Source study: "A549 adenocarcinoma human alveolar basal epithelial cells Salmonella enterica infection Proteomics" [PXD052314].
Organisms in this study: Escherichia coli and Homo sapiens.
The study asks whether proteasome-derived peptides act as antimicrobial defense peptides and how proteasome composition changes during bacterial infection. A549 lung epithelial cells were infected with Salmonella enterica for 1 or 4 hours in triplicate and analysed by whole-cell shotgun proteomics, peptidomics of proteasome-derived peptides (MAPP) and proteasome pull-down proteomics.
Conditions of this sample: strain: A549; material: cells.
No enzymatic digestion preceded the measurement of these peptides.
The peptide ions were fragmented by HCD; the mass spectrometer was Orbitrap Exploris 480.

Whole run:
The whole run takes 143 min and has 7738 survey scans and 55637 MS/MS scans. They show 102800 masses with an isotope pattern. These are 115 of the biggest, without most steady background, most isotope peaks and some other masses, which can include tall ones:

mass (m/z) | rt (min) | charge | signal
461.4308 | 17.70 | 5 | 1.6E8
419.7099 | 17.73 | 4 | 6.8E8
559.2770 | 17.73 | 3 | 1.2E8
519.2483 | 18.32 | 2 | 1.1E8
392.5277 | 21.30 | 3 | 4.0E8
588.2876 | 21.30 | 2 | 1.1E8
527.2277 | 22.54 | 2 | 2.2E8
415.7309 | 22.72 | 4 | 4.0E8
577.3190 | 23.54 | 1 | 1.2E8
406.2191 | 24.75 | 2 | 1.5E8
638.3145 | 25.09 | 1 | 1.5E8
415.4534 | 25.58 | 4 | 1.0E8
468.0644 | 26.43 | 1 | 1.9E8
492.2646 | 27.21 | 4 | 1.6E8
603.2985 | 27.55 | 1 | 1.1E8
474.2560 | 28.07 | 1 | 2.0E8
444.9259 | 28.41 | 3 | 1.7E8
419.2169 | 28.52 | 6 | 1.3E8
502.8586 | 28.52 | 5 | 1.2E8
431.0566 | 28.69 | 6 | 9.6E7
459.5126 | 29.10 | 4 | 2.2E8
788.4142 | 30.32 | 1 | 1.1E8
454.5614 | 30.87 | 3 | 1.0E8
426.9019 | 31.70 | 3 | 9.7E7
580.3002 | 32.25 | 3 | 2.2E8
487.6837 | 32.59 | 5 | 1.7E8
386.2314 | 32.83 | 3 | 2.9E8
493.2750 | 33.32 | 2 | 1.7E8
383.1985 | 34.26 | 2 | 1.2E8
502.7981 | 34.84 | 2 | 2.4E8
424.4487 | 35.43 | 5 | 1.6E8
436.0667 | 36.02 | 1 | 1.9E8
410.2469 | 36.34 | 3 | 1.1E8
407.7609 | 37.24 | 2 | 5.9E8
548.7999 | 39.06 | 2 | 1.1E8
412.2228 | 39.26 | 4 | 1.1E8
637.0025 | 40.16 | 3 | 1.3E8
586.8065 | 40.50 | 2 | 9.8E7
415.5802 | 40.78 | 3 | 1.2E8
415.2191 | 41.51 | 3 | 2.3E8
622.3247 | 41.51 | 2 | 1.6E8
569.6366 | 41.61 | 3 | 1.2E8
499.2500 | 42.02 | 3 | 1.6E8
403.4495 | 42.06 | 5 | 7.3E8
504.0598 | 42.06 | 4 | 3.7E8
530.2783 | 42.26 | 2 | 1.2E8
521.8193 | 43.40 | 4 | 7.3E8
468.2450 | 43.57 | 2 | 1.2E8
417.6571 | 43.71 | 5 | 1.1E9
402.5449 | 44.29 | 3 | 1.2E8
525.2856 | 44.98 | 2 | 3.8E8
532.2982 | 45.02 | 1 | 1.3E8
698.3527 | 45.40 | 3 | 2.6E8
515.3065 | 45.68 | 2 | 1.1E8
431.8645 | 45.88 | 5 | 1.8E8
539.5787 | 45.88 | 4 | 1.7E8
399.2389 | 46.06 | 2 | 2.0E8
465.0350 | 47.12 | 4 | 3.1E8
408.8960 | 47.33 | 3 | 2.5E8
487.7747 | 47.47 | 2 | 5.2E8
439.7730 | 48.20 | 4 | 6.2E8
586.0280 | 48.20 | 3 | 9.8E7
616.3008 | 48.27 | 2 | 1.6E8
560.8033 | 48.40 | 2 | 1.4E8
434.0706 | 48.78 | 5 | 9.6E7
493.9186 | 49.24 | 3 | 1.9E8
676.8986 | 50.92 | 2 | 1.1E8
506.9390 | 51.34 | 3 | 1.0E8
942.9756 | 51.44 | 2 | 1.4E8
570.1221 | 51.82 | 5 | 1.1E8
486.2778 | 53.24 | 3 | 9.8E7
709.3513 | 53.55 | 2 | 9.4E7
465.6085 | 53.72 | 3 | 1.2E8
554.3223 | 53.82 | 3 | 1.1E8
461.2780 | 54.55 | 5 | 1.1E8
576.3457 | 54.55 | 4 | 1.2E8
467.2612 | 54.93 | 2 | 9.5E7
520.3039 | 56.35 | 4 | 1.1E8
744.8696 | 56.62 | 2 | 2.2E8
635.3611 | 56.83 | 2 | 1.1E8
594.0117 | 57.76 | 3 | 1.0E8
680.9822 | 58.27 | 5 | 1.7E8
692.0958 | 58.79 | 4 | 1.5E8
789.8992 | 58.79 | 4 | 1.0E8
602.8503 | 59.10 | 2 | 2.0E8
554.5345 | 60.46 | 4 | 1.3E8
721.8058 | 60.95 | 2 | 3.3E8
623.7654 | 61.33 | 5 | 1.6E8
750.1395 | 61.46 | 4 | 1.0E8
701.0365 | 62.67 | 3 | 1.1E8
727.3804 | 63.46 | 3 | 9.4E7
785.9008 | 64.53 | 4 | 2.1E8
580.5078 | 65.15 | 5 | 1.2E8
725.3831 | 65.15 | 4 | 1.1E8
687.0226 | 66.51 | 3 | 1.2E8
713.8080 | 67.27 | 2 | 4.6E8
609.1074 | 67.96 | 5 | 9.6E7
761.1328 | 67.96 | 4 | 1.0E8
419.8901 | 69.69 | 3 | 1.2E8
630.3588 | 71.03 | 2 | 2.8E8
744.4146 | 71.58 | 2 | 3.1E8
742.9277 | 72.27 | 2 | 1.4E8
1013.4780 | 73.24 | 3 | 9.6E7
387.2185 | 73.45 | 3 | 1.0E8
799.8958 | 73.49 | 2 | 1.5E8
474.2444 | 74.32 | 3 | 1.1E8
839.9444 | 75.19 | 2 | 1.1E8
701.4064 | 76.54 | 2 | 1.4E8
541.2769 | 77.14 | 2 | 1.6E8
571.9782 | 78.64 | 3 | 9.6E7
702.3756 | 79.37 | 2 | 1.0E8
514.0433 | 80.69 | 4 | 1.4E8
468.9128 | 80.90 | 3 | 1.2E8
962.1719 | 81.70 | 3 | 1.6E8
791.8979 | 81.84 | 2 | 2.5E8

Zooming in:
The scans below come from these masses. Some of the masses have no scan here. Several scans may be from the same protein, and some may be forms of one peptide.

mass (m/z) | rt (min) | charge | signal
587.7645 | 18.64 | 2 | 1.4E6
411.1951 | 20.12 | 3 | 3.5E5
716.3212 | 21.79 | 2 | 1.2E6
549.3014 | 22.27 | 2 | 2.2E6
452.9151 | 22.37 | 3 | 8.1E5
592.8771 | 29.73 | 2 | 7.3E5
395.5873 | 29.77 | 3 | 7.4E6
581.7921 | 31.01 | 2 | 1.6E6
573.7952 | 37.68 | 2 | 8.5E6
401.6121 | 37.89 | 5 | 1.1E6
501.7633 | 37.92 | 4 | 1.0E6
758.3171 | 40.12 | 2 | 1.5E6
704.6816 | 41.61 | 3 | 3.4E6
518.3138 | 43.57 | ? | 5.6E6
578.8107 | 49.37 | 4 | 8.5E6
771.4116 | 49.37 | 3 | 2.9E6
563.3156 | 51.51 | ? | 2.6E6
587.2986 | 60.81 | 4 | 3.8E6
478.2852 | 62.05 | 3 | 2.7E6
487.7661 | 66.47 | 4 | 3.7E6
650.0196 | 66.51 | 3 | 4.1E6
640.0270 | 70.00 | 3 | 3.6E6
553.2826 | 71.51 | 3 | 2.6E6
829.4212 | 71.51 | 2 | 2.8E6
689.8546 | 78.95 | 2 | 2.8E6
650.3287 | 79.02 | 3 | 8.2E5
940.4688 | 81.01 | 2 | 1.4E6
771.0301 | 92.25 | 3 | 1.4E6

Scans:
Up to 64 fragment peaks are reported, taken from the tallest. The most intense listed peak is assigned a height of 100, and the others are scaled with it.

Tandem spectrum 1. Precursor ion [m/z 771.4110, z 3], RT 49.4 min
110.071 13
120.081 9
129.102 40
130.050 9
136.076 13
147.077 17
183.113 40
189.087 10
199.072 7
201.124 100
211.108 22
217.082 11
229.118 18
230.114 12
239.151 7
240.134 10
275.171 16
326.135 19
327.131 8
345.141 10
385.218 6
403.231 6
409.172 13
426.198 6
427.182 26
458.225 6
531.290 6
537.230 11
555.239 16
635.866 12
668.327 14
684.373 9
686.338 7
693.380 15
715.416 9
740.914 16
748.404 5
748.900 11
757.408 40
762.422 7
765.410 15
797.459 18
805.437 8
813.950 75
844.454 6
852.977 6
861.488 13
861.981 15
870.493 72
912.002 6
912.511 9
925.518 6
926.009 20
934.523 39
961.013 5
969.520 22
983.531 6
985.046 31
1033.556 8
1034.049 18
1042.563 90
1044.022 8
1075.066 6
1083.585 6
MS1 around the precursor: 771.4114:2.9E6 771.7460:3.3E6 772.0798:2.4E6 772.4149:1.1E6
Sequences that fit:
- EVDTQLLQDAARKEALQQKQ [very strong, 99%]
What each peak is:
147.077 → y1
275.171 → y2
403.231 → y3
531.290 → y4
715.416 → y6
844.454 → y7
635.866 → y11(2+)
693.380 → y12(2+)
757.408 → y13(2+)
813.950 → y14(2+)
870.493 → y15(2+)
934.523 → y16(2+)
985.046 → y17(2+)
1042.563 → y18(2+)
229.118 → b2
686.338 → b6
1083.585 → b19(2+)
130.050 → y1-NH3
385.218 → y3-H2O
684.373 → y12-H2O(2+)
748.404 → y13-H2O(2+)
748.900 → y13-NH3(2+)
805.437 → y14-NH3(2+)
861.488 → y15-H2O(2+)
861.981 → y15-NH3(2+)
925.518 → y16-H2O(2+)
926.009 → y16-NH3(2+)
1033.556 → y18-H2O(2+)
1034.049 → y18-NH3(2+)
211.108 → b2-H2O
326.135 → b3-H2O
427.182 → b4-H2O
555.239 → b5-H2O
668.327 → b6-H2O
1075.066 → b19-NH3(2+)
201.124 → a2
765.410 → p-H2O(3+)
189.087 → int. DT-CO
199.072 → int. DT-H2O
217.082 → int. DT
230.114 → int. TQ
327.131 → int. DTQ-H2O
345.141 → int. DTQ
458.225 → int. DTQL

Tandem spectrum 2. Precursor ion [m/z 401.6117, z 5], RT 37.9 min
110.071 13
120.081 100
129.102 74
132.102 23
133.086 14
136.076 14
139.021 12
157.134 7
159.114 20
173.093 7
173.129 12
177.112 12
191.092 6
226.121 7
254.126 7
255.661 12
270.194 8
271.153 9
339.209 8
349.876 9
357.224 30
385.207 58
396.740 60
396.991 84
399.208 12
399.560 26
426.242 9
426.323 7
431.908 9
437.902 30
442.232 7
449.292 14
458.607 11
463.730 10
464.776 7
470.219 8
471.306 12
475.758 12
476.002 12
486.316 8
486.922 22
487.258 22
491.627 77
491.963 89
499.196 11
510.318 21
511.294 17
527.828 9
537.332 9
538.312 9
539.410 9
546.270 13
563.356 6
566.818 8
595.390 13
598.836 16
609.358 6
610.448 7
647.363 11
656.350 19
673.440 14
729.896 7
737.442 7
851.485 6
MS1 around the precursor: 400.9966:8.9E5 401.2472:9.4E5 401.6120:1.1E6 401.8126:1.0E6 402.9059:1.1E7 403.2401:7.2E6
Sequences that fit:
- NRQFFDERWSKHRVV [strong, 90%]
What each peak is:
510.318 → y4
255.661 → y4(2+)
598.836 → y9(2+)
399.560 → y9(3+)
656.350 → y10(2+)
437.902 → y10(3+)
729.896 → y11(2+)
486.922 → y11(3+)
271.153 → b2
399.208 → b3
546.270 → b4
254.126 → b2-NH3
110.071 → Imm-H
120.081 → Imm-F
487.258 → y11(3+) M+1

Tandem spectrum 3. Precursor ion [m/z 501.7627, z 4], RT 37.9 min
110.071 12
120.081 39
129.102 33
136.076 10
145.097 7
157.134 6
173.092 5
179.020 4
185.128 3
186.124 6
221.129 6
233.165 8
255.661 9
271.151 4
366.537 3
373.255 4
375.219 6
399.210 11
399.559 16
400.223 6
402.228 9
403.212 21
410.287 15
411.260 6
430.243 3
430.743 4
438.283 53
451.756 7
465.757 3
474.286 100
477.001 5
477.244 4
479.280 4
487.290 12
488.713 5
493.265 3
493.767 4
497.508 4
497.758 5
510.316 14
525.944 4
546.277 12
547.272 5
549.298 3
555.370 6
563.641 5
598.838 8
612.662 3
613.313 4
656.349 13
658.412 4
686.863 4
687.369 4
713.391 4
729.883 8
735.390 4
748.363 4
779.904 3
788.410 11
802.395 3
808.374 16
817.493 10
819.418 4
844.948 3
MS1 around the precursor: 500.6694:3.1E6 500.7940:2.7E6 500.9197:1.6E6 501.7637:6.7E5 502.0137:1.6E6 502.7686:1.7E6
The same neutral mass as scan 2, in a different charge state and at about the same time. The peaks in common include scan 2's b3, b4, y4, y4(2+), y9(2+), y9(3+), y10(2+) and y11(2+).
Sequences that fit:
- NRQFFDERWSKHRVV [very strong, 99%]
What each peak is:
373.255 → y3
510.316 → y4
255.661 → y4(2+)
598.838 → y9(2+)
399.559 → y9(3+)
656.349 → y10(2+)
729.883 → y11(2+)
271.151 → b2
399.210 → b3
546.277 → b4
808.374 → b6
497.508 → p-NH3(4+)
110.071 → Imm-H
120.081 → Imm-F
497.758 → p-NH3(4+) M+1

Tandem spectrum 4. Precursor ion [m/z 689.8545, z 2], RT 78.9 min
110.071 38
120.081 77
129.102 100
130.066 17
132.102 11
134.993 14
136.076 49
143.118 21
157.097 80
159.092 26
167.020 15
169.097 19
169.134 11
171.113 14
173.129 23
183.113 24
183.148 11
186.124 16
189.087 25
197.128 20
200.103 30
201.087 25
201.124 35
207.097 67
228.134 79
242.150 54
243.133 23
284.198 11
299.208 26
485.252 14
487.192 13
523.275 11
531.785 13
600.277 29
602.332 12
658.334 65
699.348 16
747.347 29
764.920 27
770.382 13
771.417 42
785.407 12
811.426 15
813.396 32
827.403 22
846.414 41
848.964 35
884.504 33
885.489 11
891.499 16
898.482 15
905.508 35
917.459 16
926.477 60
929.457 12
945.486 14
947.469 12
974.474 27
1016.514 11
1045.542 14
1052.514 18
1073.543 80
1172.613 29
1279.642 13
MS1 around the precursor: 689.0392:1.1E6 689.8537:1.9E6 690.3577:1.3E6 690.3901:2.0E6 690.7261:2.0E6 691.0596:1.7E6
Sequences that fit:
- VGAVDFSHLFVTS [very strong, 99%]
What each peak is:
207.097 → y2
1052.514 → y9
1279.642 → y12
157.097 → b2
228.134 → b3
813.396 → b8
926.477 → b9
1073.543 → b10
1172.613 → b11
189.087 → y2-H2O
129.102 → a2
898.482 → a9
485.252 → int. FSHL
487.192 → int. DFSH
110.071 → Imm-H
120.081 → Imm-F

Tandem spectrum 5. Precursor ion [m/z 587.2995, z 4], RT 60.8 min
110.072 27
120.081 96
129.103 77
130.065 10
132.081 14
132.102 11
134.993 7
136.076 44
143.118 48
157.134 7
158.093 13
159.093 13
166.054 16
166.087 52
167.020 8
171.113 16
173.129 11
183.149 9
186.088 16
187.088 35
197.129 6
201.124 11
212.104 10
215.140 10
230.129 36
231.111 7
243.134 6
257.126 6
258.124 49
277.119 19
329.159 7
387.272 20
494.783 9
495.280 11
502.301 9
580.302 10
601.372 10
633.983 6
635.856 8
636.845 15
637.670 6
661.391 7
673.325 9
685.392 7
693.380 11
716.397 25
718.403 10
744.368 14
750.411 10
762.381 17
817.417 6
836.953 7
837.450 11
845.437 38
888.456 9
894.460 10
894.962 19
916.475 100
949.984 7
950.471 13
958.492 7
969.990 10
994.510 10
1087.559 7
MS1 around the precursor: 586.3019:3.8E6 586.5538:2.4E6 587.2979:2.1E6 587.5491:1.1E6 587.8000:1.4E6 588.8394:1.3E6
Sequences that fit:
- ELYREAPIDKKGNFNYIEF [strong, 90%]
What each peak is:
166.087 → y1
243.134 → b2
762.381 → b6
888.456 → b15(2+)
969.990 → b16(2+)
277.119 → y2-H2O
673.325 → b5-H2O
215.140 → a2
120.081 → Imm-F
136.076 → Imm-Y

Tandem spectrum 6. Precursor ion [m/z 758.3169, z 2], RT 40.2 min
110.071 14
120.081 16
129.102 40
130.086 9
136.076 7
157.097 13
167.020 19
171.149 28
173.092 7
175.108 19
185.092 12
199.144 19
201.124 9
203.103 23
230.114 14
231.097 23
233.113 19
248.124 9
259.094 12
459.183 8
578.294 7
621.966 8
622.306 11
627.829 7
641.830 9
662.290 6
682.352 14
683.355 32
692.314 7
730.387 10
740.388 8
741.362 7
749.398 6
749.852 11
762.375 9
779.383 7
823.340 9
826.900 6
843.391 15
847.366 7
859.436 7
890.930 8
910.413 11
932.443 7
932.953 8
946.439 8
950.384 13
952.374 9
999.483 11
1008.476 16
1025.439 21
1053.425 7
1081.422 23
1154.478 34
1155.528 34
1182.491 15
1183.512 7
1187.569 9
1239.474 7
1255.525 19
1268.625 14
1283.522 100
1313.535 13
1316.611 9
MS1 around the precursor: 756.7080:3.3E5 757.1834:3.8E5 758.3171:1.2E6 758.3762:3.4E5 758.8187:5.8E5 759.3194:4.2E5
Sequences that fit:
- TTMGDRFTDEEVD [very strong, 99%]
What each peak is:
233.113 → y2
1182.491 → y10
1313.535 → y11
203.103 → b2
662.290 → b6
910.413 → b8
1025.439 → b9
1154.478 → b10
1283.522 → b11
185.092 → b2-H2O
175.108 → a2
1255.525 → a11
120.081 → Imm-F

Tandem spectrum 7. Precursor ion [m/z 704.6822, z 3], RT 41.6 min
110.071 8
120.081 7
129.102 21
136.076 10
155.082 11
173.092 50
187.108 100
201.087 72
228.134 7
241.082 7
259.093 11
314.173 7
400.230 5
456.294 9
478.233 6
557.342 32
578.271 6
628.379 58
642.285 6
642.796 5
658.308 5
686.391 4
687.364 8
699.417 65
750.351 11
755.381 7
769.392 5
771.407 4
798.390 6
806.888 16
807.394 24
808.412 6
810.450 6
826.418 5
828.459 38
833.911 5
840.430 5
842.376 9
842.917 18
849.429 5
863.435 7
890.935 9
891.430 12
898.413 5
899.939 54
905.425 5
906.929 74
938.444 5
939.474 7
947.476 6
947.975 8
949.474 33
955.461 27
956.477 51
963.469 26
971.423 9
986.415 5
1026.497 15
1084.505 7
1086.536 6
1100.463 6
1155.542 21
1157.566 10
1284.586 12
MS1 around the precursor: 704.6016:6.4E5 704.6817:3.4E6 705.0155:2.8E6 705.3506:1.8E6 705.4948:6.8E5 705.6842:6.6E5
Sequences that fit:
- AEINANRADAEEEAATRIPA [very strong, 99%]
What each peak is:
187.108 → y2
456.294 → y4
557.342 → y5
628.379 → y6
699.417 → y7
828.459 → y8
1086.536 → y10
807.394 → y15(2+)
842.917 → y16(2+)
899.939 → y17(2+)
956.477 → y18(2+)
201.087 → b2
314.173 → b3
769.392 → b7
840.430 → b8
955.461 → b9
478.233 → b9(2+)
1026.497 → b10
1155.542 → b11
578.271 → b11(2+)
1284.586 → b12
642.796 → b12(2+)
906.929 → b17(2+)
963.469 → b18(2+)
810.450 → y8-H2O
798.390 → y15-H2O(2+)
833.911 → y16-H2O(2+)
890.935 → y17-H2O(2+)
891.430 → y17-NH3(2+)
947.476 → y18-H2O(2+)
947.975 → y18-NH3(2+)
938.444 → b9-NH3
898.413 → b17-NH3(2+)
173.092 → a2
228.134 → int. IN
241.082 → int. EE-H2O
259.093 → int. EE
400.230 → int. AATR

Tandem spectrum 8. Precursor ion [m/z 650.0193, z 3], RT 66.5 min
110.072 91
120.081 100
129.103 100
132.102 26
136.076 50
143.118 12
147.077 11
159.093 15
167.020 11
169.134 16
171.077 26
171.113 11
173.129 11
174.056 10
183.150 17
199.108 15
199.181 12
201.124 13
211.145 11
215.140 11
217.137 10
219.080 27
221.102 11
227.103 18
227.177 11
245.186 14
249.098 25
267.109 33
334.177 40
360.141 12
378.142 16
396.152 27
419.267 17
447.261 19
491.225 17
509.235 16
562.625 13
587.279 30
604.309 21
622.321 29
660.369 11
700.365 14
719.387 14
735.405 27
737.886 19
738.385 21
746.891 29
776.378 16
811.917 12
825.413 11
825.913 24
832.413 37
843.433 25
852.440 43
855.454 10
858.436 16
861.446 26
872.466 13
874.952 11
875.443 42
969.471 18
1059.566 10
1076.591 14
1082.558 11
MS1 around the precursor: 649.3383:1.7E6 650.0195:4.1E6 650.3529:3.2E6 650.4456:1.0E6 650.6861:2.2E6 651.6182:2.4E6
Sequences that fit:
- EHEILLHPRYFGPNLL [very strong, 99%]
What each peak is:
132.102 → y1
245.186 → y2
660.369 → y6
1076.591 → y9
267.109 → b2
396.152 → b3
509.235 → b4
622.321 → b5
735.405 → b6
872.466 → b7
746.891 → b12(2+)
852.440 → b14(2+)
227.177 → y2-H2O
1059.566 → y9-NH3
249.098 → b2-H2O
378.142 → b3-H2O
491.225 → b4-H2O
604.309 → b5-H2O
737.886 → b12-H2O(2+)
843.433 → b14-H2O(2+)
110.072 → Imm-H
120.081 → Imm-F
136.076 → Imm-Y
738.385 → b12-H2O(2+) M+1

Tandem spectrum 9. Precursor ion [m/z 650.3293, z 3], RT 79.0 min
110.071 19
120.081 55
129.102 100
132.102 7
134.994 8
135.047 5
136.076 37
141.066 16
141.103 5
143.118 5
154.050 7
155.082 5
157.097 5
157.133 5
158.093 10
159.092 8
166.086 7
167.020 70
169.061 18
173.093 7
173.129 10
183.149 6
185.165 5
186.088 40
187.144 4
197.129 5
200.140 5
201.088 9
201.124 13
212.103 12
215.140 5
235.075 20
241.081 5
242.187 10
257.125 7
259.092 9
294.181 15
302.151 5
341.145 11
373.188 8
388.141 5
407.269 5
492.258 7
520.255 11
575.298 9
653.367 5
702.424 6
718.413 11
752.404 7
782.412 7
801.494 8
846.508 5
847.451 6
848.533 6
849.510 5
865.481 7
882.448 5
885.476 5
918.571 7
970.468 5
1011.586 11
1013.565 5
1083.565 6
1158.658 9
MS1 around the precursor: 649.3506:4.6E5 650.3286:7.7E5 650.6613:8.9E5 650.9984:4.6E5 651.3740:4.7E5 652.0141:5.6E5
Sequences that fit:
- ANAEEEFFYEKAILKF [very strong, 99%]
What each peak is:
166.086 → y1
294.181 → y2
407.269 → y3
848.533 → y7
1011.586 → y8
1158.658 → y9
653.367 → y10(2+)
782.412 → y12(2+)
882.448 → y14(2+)
186.088 → b2
257.125 → b3
169.061 → b2-NH3
158.093 → a2
120.081 → Imm-F
136.076 → Imm-Y

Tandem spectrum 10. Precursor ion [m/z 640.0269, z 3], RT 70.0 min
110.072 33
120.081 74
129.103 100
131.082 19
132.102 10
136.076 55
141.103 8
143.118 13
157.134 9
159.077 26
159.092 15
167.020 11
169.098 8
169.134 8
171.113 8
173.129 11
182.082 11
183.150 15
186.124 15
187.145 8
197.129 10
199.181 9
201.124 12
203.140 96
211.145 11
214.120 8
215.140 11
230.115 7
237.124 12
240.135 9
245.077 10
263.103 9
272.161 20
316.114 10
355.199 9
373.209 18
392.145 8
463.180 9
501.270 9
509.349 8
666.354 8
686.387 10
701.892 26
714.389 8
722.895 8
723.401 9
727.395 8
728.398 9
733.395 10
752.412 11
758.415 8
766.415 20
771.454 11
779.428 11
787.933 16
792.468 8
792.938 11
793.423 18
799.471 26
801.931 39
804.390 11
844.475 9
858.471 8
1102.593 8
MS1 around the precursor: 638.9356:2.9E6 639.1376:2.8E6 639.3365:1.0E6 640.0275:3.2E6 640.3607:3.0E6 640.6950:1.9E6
Sequences that fit:
- SALTQKGLKNVFDEAILA [very strong, 99%]
What each peak is:
203.140 → y2
159.077 → b2
272.161 → b3
373.209 → b4
501.270 → b5
686.387 → b7
799.471 → b8
701.892 → b13(2+)
766.415 → b14(2+)
801.931 → b15(2+)
858.471 → b16(2+)
1102.593 → y10-NH3
355.199 → b4-H2O
793.423 → b15-NH3(2+)
131.082 → a2
143.118 → int. GL-CO
171.113 → int. GL
186.124 → int. KG
187.145 → int. LT-CO
197.129 → int. LT-H2O
214.120 → int. NV
215.140 → int. LT
230.115 → int. TQ
245.077 → int. DE
263.103 → int. FD
316.114 → int. DEA
392.145 → int. FDE
120.081 → Imm-F

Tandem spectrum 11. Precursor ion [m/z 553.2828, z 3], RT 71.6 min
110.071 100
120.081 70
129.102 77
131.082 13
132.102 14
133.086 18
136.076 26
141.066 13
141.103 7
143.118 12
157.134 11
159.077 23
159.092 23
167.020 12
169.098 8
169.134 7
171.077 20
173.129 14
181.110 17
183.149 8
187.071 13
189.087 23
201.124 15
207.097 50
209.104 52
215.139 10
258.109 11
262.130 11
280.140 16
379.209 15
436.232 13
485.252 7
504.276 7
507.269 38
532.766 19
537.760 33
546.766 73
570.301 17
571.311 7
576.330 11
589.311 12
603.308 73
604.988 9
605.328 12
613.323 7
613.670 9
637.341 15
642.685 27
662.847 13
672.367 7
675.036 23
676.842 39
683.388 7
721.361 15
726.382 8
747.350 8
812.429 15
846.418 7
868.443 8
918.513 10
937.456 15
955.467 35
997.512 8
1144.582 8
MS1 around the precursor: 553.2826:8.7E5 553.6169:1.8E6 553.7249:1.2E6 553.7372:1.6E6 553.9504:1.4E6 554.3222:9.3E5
Relative to scan 4, the neutral mass is about 279.13 Da heavier. The peaks in common include that scan's y2. Moved by the same mass: scan 4's b2 to 436.232 (b5 here), b3 to 507.269 (b6 here).
Sequences that fit:
- HAAVGAVDFSHLFVTS [very strong, 99%]
What each peak is:
207.097 → y2
209.104 → b2
280.140 → b3
379.209 → b4
436.232 → b5
507.269 → b6
721.361 → b8
955.467 → b10
546.766 → b11(2+)
603.308 → b12(2+)
676.842 → b13(2+)
726.382 → b14(2+)
189.087 → y2-H2O
262.130 → b3-H2O
937.456 → b10-H2O
537.760 → b11-H2O(2+)
181.110 → a2
173.129 → int. VT-CO
201.124 → int. VT
485.252 → int. FSHL
110.071 → Imm-H
120.081 → Imm-F

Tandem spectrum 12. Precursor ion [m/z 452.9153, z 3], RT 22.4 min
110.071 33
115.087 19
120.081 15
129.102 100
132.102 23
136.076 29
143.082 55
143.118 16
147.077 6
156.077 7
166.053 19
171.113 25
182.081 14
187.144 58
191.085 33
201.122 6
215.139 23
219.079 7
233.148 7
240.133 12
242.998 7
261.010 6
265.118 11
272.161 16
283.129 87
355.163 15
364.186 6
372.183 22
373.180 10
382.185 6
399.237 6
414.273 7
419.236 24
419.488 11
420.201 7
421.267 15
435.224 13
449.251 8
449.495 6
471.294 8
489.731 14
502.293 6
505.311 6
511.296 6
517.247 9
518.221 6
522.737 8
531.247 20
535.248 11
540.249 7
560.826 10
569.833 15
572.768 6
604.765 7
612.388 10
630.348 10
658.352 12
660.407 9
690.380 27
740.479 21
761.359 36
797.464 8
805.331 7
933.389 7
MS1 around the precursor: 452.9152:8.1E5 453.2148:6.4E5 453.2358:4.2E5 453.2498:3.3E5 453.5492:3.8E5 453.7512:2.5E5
Sequences that fit:
- SMELVHKQSKAV [strong, 90%]
What each peak is:
660.407 → y6
797.464 → y7
399.237 → y7(2+)
505.311 → y9(2+)
569.833 → y10(2+)
219.079 → b2
171.113 → y2-H2O
560.826 → y10-H2O(2+)
191.085 → a2
110.071 → Imm-H

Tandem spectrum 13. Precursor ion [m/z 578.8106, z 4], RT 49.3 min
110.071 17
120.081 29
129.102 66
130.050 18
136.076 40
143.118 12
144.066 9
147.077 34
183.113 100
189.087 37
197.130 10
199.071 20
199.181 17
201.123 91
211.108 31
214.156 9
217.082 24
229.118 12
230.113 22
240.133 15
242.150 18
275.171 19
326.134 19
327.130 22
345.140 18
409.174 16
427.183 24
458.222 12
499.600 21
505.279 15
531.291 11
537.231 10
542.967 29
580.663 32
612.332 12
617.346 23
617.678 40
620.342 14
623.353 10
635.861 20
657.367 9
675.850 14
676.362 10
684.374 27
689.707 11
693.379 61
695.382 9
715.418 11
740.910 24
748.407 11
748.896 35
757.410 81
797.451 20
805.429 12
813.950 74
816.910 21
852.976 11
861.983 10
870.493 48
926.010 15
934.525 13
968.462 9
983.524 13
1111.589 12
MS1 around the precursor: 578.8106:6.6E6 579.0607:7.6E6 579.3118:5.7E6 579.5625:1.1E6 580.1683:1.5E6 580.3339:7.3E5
Same neutral mass as scan 1, in a different charge state and at about the same time. Shared peaks include that scan's y4, y6, y11(2+), y12(2+), y13(2+), y14(2+), y15(2+) and y16(2+).
Sequences that fit:
- EVDTQLLQDAARKEALQQKQ [very strong, 99%]
What each peak is:
147.077 → y1
275.171 → y2
531.291 → y4
715.418 → y6
635.861 → y11(2+)
693.379 → y12(2+)
757.410 → y13(2+)
505.279 → y13(3+)
813.950 → y14(2+)
542.967 → y14(3+)
870.493 → y15(2+)
580.663 → y15(3+)
934.525 → y16(2+)
623.353 → y16(3+)
695.382 → y18(3+)
229.118 → b2
130.050 → y1-NH3
684.374 → y12-H2O(2+)
748.407 → y13-H2O(2+)
748.896 → y13-NH3(2+)
805.429 → y14-NH3(2+)
861.983 → y15-NH3(2+)
926.010 → y16-NH3(2+)
211.108 → b2-H2O
326.134 → b3-H2O
427.183 → b4-H2O
201.123 → a2
189.087 → int. DT-CO
199.071 → int. DT-H2O
214.156 → int. QL-CO
217.082 → int. DT
230.113 → int. TQ
242.150 → int. QL
327.130 → int. DTQ-H2O
345.140 → int. DTQ
458.222 → int. DTQL

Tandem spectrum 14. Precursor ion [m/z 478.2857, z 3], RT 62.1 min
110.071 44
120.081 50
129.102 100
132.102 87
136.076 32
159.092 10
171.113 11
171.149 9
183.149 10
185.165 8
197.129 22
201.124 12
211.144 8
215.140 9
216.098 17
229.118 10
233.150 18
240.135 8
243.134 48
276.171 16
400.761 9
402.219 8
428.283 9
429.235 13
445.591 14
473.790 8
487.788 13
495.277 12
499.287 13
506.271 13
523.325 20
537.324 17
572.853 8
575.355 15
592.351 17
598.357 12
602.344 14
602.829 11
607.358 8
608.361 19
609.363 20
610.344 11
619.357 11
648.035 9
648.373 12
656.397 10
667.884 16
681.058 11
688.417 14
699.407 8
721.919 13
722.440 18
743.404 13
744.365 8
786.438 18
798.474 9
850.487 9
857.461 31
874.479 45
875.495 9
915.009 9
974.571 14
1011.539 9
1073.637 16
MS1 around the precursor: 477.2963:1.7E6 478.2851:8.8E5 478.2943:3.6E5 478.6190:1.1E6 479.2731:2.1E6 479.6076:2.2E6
Sequences that fit:
- FKSLVGKDVVVEL [very strong, 99%]
What each peak is:
132.102 → y1
276.171 → b2
575.355 → b5
875.495 → b8
974.571 → b9
487.788 → b9(2+)
1073.637 → b10
537.324 → b10(2+)
243.134 → y2-H2O
120.081 → Imm-F

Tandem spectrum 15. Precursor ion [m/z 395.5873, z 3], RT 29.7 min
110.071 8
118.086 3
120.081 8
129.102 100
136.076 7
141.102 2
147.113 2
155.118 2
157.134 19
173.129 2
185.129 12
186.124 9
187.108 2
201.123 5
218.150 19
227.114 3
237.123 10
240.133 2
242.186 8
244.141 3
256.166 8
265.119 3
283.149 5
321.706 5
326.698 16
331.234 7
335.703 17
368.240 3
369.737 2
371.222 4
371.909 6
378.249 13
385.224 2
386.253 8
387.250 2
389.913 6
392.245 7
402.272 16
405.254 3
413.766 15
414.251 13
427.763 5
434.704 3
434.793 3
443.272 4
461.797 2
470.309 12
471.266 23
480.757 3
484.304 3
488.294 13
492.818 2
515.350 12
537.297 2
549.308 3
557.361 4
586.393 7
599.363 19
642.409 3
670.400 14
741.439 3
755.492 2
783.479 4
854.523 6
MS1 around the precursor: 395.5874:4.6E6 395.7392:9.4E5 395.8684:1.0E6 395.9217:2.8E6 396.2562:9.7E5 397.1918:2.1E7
Sequences that fit:
- SRGIGKAIALKA [very strong, 99%]
What each peak is:
218.150 → y2
331.234 → y3
402.272 → y4
515.350 → y5
586.393 → y6
386.253 → y8(2+)
244.141 → b2
414.251 → b4
471.266 → b5
599.363 → b6
670.400 → b7
335.703 → b7(2+)
783.479 → b8
392.245 → b8(2+)
854.523 → b9
427.763 → b9(2+)
484.304 → b10(2+)
201.123 → y2-NH3
227.114 → b2-NH3
283.149 → b3-H2O
326.698 → b7-H2O(2+)
443.272 → a5
642.409 → a7
755.492 → a8
389.913 → p-NH3(3+)
157.134 → int. AI-CO
185.129 → int. AI
186.124 → int. GK
242.186 → int. LK
256.166 → int. AIA

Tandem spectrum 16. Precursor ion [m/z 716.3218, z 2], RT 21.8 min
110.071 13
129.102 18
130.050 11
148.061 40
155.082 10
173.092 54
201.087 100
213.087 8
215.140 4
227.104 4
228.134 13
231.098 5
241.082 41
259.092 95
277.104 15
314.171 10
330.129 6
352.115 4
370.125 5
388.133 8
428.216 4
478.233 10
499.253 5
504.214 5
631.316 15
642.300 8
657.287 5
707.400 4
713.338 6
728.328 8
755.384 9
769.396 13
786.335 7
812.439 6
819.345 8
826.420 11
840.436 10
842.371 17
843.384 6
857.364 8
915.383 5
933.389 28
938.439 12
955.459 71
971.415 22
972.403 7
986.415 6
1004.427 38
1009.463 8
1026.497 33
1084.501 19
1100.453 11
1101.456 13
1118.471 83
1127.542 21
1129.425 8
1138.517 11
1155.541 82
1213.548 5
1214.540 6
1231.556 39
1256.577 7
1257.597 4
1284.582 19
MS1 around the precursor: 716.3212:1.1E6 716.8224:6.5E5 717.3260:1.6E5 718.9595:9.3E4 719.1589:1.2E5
Against scan 7, this peptide measures about 680.40 Da lighter. Shared peaks include scan 7's b3, b7, b8, b9, b9(2+), b10, b11 and b12. Shifted by that mass: scan 7's y8 to 148.061 (y1 here).
Sequences that fit:
- AEINANRADAEEE [very strong, 99%]
What each peak is:
148.061 → y1
277.104 → y2
819.345 → y7
933.389 → y8
1004.427 → y9
1118.471 → y10
1231.556 → y11
201.087 → b2
314.171 → b3
428.216 → b4
499.253 → b5
769.396 → b7
840.436 → b8
955.459 → b9
478.233 → b9(2+)
1026.497 → b10
1155.541 → b11
1284.582 → b12
130.050 → y1-H2O
259.092 → y2-H2O
388.133 → y3-H2O
915.383 → y8-H2O
986.415 → y9-H2O
1100.453 → y10-H2O
1213.548 → y11-H2O
938.439 → b9-NH3
1009.463 → b10-NH3
1138.517 → b11-NH3
173.092 → a2
812.439 → a8
1127.542 → a11
228.134 → int. IN
330.129 → int. AEE
1101.456 → y10-H2O M+1

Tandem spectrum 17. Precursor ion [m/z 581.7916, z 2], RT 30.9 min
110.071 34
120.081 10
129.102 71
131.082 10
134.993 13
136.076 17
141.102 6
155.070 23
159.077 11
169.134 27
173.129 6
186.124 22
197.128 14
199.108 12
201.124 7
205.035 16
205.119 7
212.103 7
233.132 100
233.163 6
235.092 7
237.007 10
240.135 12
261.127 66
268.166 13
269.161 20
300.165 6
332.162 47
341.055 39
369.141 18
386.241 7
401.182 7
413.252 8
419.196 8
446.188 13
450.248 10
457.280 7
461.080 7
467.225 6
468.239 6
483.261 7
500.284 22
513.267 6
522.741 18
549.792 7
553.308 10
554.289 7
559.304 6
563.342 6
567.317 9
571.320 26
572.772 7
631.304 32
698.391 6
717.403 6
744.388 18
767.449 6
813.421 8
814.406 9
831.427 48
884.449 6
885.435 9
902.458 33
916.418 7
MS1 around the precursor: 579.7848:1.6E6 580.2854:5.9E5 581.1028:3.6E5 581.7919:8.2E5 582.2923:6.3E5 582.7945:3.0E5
Sequences that fit:
- M[Oxidation]LASLGKNPTD [very strong, 99%]
What each peak is:
235.092 → y2
446.188 → y4
631.304 → y6
744.388 → y7
902.458 → y9
261.127 → b2
332.162 → b3
419.196 → b4
884.449 → y9-H2O
885.435 → y9-NH3
197.128 → b2-CH4SO
268.166 → b3-CH4SO
401.182 → b4-H2O
813.421 → b8-H2O
814.406 → b8-NH3
233.132 → a2
549.792 → p-CH4SO(2+)
300.165 → int. GKN
386.241 → int. SLGK
413.252 → int. LGKN

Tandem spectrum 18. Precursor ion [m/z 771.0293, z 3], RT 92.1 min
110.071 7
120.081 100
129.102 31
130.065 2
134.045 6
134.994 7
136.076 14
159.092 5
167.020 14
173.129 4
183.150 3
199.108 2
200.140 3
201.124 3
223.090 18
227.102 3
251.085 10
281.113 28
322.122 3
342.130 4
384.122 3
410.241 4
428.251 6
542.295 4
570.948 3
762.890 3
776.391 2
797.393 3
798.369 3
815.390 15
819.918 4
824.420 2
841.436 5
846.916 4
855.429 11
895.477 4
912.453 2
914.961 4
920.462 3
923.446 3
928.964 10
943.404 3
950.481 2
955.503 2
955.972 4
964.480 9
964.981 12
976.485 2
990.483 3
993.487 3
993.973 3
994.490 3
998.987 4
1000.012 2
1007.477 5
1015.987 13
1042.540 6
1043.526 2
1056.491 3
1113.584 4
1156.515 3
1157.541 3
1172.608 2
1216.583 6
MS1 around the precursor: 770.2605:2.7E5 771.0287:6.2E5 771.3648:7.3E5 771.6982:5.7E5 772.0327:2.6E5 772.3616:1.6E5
Sequences that fit:
- GEKLNGTDPEDVIRNAFACFD [very strong, 99%]
What each peak is:
134.045 → y1
281.113 → y2
384.122 → y3
943.404 → y8
1056.491 → y9
428.251 → b4
542.295 → b5
815.390 → b8
912.453 → b9
1156.515 → b11
762.890 → b14(2+)
855.429 → b16(2+)
928.964 → b17(2+)
964.480 → b18(2+)
1015.987 → b19(2+)
410.241 → b4-H2O
798.369 → b8-NH3
846.916 → b16-NH3(2+)
955.972 → b18-NH3(2+)
1007.477 → b19-NH3(2+)
199.108 → int. PE-CO
223.090 → int. CF-CO
227.102 → int. PE
251.085 → int. CF
322.122 → int. FAC
342.130 → int. DPE
120.081 → Imm-F
964.981 → b18(2+) M+1

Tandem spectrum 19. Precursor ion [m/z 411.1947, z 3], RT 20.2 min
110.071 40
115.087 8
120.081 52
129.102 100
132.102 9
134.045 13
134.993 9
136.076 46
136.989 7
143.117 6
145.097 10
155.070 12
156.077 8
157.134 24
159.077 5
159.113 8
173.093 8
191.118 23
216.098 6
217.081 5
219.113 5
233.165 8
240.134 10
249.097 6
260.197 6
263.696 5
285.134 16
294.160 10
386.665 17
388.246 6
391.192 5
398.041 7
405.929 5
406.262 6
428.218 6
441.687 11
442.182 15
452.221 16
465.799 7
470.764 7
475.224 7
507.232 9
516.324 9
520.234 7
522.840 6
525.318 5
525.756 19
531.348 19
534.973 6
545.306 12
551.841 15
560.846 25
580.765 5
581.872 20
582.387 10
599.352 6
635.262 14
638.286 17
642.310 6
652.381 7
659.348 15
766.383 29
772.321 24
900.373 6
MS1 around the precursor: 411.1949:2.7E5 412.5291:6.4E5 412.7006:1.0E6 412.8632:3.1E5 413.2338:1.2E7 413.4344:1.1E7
Sequences that fit:
- AFIQHDETRD [very strong, 99%]
What each peak is:
134.045 → y1
391.192 → y3
520.234 → y4
635.262 → y5
772.321 → y6
386.665 → y6(2+)
900.373 → y7
507.232 → y8(2+)
580.765 → y9(2+)
219.113 → b2
441.687 → y7-H2O(2+)
442.182 → y7-NH3(2+)
191.118 → a2
110.071 → Imm-H
120.081 → Imm-F

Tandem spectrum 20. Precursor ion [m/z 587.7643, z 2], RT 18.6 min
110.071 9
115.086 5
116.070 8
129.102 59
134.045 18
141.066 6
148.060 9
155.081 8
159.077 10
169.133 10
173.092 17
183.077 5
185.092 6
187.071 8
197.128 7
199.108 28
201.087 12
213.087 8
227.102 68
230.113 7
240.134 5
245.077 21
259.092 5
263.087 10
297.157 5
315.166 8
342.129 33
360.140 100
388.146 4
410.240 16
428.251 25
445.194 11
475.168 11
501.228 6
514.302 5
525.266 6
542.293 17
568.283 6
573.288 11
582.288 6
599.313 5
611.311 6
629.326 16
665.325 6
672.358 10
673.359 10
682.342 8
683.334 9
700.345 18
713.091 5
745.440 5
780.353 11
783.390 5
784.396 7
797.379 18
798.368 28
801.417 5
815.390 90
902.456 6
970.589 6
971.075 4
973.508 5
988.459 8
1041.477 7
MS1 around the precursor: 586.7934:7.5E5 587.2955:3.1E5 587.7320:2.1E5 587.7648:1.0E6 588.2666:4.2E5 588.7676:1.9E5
Against scan 18, the neutral mass is about 1136.55 Da lighter. Recurring here: scan 18's b4, b5, b8 and y1.
Sequences that fit:
- GEKLNGTDPED [very strong, 99%]
What each peak is:
134.045 → y1
263.087 → y2
360.140 → y3
475.168 → y4
988.459 → y9
187.071 → b2
315.166 → b3
428.251 → b4
542.293 → b5
599.313 → b6
815.390 → b8
1041.477 → b10
245.077 → y2-H2O
342.129 → y3-H2O
297.157 → b3-H2O
410.240 → b4-H2O
525.266 → b5-NH3
582.288 → b6-NH3
683.334 → b7-NH3
797.379 → b8-H2O
798.368 → b8-NH3
159.077 → a2
514.302 → a5
185.092 → int. DP-CO
199.108 → int. PE-CO
213.087 → int. DP
227.102 → int. PE
388.146 → int. NGTD

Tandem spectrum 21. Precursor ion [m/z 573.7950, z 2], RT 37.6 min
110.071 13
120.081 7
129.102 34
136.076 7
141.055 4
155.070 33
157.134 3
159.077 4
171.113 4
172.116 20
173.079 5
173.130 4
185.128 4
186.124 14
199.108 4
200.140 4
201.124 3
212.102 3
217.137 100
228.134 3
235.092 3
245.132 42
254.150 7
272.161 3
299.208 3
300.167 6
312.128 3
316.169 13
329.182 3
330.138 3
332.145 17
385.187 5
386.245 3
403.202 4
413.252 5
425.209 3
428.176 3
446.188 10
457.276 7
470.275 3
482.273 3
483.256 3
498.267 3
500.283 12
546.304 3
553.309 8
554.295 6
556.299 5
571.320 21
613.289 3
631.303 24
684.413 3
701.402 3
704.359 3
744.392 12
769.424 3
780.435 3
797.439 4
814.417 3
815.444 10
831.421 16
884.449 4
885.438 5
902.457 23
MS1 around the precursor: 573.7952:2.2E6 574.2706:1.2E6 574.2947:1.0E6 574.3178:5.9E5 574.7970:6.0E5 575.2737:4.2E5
Relative to scan 17, this peptide measures about 15.99 Da lighter. Recurring here: scan 17's y2, y4, y6, y7 and y9. Shifted by that mass: scan 17's b2 to 245.132, b3 to 316.169, b4 to 403.202.
Sequences that fit:
- MLASLGKNPTD [very strong, 99%]
What each peak is:
235.092 → y2
332.145 → y3
446.188 → y4
631.303 → y6
744.392 → y7
831.421 → y8
902.457 → y9
245.132 → b2
316.169 → b3
403.202 → b4
701.402 → b7
815.444 → b8
428.176 → y4-H2O
613.289 → y6-H2O
884.449 → y9-H2O
885.438 → y9-NH3
385.187 → b4-H2O
797.439 → b8-H2O
217.137 → a2
157.134 → int. LA-CO
159.077 → int. AS
171.113 → int. LG
185.128 → int. LA
186.124 → int. GK
199.108 → int. PT
201.124 → int. SL
212.102 → int. NP
254.150 → int. LAS-H2O
272.161 → int. LAS
299.208 → int. LGK
300.167 → int. GKN
329.182 → int. ASLG
413.252 → int. LGKN

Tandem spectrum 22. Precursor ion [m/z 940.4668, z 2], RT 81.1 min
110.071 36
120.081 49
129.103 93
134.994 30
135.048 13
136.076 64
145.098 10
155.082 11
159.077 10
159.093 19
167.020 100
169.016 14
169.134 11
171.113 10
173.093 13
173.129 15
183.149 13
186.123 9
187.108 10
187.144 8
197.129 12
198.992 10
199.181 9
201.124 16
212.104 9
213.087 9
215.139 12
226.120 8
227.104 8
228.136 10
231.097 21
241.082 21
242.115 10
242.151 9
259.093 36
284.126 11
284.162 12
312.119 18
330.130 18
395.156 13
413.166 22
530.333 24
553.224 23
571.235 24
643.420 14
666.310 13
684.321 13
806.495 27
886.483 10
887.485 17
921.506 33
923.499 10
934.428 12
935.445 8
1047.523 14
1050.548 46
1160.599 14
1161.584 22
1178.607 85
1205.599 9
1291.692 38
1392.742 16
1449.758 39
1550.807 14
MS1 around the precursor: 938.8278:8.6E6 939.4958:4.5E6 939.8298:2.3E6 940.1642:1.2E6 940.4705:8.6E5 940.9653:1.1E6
Sequences that fit:
- EEATGTIQEDYLRELL [very strong, 99%]
What each peak is:
530.333 → y4
643.420 → y5
921.506 → y7
1050.548 → y8
1178.607 → y9
1291.692 → y10
1392.742 → y11
1449.758 → y12
1550.807 → y13
259.093 → b2
330.130 → b3
1160.599 → y9-H2O
1161.584 → y9-NH3
241.082 → b2-H2O
312.119 → b3-H2O
413.166 → b4-H2O
571.235 → b6-H2O
684.321 → b7-H2O
231.097 → a2
145.098 → int. AT-CO
155.082 → int. AT-H2O
159.077 → int. TG
173.093 → int. AT
187.144 → int. TI-CO
197.129 → int. TI-H2O
215.139 → int. TI
242.151 → int. IQ
136.076 → Imm-Y

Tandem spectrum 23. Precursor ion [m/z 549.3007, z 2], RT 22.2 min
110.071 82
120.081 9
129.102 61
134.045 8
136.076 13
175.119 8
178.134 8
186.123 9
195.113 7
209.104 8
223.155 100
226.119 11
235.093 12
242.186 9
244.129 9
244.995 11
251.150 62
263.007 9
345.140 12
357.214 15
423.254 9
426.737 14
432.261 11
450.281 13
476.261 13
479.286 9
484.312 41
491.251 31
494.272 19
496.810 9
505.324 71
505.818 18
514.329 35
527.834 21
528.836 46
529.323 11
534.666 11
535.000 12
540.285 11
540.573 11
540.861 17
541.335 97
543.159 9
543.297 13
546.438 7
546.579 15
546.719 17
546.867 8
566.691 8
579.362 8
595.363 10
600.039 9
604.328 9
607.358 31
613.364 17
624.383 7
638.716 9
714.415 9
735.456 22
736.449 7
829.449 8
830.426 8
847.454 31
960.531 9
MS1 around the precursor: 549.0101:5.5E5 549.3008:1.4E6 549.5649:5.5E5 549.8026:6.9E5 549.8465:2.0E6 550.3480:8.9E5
Sequences that fit:
- HIGSVIKQTD [very strong, 99%]
What each peak is:
134.045 → y1
235.093 → y2
491.251 → y4
604.328 → y5
847.454 → y8
960.531 → y9
251.150 → b2
494.272 → b5
607.358 → b6
735.456 → b7
432.261 → b8(2+)
345.140 → y3-H2O
829.449 → y8-H2O
830.426 → y8-NH3
476.261 → b5-H2O
423.254 → b8-H2O(2+)
223.155 → a2
579.362 → a6
226.119 → int. GSV-H2O
244.129 → int. GSV
357.214 → int. IGSV
110.071 → Imm-H

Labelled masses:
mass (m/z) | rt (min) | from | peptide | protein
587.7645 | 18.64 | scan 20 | GEKLNGTDPED | MYL12A (or a close relative)
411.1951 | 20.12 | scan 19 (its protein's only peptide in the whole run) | AFIQHDETRD | NDUFAF7 (rests on one peptide)
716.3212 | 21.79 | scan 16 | AEINANRADAEEE | DYNC1I2
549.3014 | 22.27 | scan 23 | HIGSVIKQTD | BCCIP
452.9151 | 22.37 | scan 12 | SMELVHKQSKAV | DYNC1I2
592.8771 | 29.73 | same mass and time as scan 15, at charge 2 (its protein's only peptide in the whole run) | SRGIGKAIALKA | HSDL2 (rests on one peptide)
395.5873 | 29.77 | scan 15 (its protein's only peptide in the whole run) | SRGIGKAIALKA | HSDL2 (rests on one peptide)
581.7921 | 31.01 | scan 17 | M[Oxidation]LASLGKNPTD | MYL12A (or a close relative)
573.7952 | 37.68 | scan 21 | MLASLGKNPTD | MYL12A (or a close relative)
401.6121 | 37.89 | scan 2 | NRQFFDERWSKHRVV | DYNC1I2
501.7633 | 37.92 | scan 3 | NRQFFDERWSKHRVV | DYNC1I2
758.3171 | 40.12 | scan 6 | TTMGDRFTDEEVD | MYL12A (or a close relative)
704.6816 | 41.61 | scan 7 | AEINANRADAEEEAATRIPA | DYNC1I2
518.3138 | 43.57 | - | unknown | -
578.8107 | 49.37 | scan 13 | EVDTQLLQDAARKEALQQKQ | LSM2
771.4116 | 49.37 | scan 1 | EVDTQLLQDAARKEALQQKQ | LSM2
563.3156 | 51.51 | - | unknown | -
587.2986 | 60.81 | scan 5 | ELYREAPIDKKGNFNYIEF | MYL12A (or a close relative)
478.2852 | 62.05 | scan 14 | FKSLVGKDVVVEL | LSM2
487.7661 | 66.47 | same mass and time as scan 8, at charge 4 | EHEILLHPRYFGPNLL | POLR2G
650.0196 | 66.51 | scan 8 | EHEILLHPRYFGPNLL | POLR2G
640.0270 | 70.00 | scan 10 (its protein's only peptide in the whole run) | SALTQKGLKNVFDEAILA | CDC42 (rests on one peptide)
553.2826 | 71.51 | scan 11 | HAAVGAVDFSHLFVTS | DYNC1I2
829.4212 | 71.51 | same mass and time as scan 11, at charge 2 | HAAVGAVDFSHLFVTS | DYNC1I2
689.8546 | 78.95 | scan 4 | VGAVDFSHLFVTS | DYNC1I2
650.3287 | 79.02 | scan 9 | ANAEEEFFYEKAILKF | BCCIP
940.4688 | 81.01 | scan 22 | EEATGTIQEDYLRELL | MYL12A (or a close relative)
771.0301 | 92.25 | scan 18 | GEKLNGTDPEDVIRNAFACFD | MYL12A (or a close relative)

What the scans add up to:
- Scans 1, 13 and 14: 2 peptides of U6 snRNA-associated Sm-like protein LSm2 (LSM2, Q9Y333). These scans cover residues 7-19 and 76-95 of its 95 residues.
- Scans 2, 3, 4, 7, 11, 12 and 16: 6 peptides of Cytoplasmic dynein 1 intermediate chain 2 (DYNC1I2, Q13409). These scans cover residues 268-282, 421-432, 485-500 and 619-638 of its 638 residues.
- Scans 5, 6, 17, 18, 20, 21 and 22: 6 peptides of Myosin regulatory light chain 12A (MYL12A, P19105). These scans cover residues 56-66 and 90-158 of its 171 residues. Each could also come from a close relative.
- Scans 9 and 23: 2 peptides of BRCA2 and CDKN1A-interacting protein (BCCIP, Q9P287). These scans cover residues 101-110 and 249-264 of its 314 residues.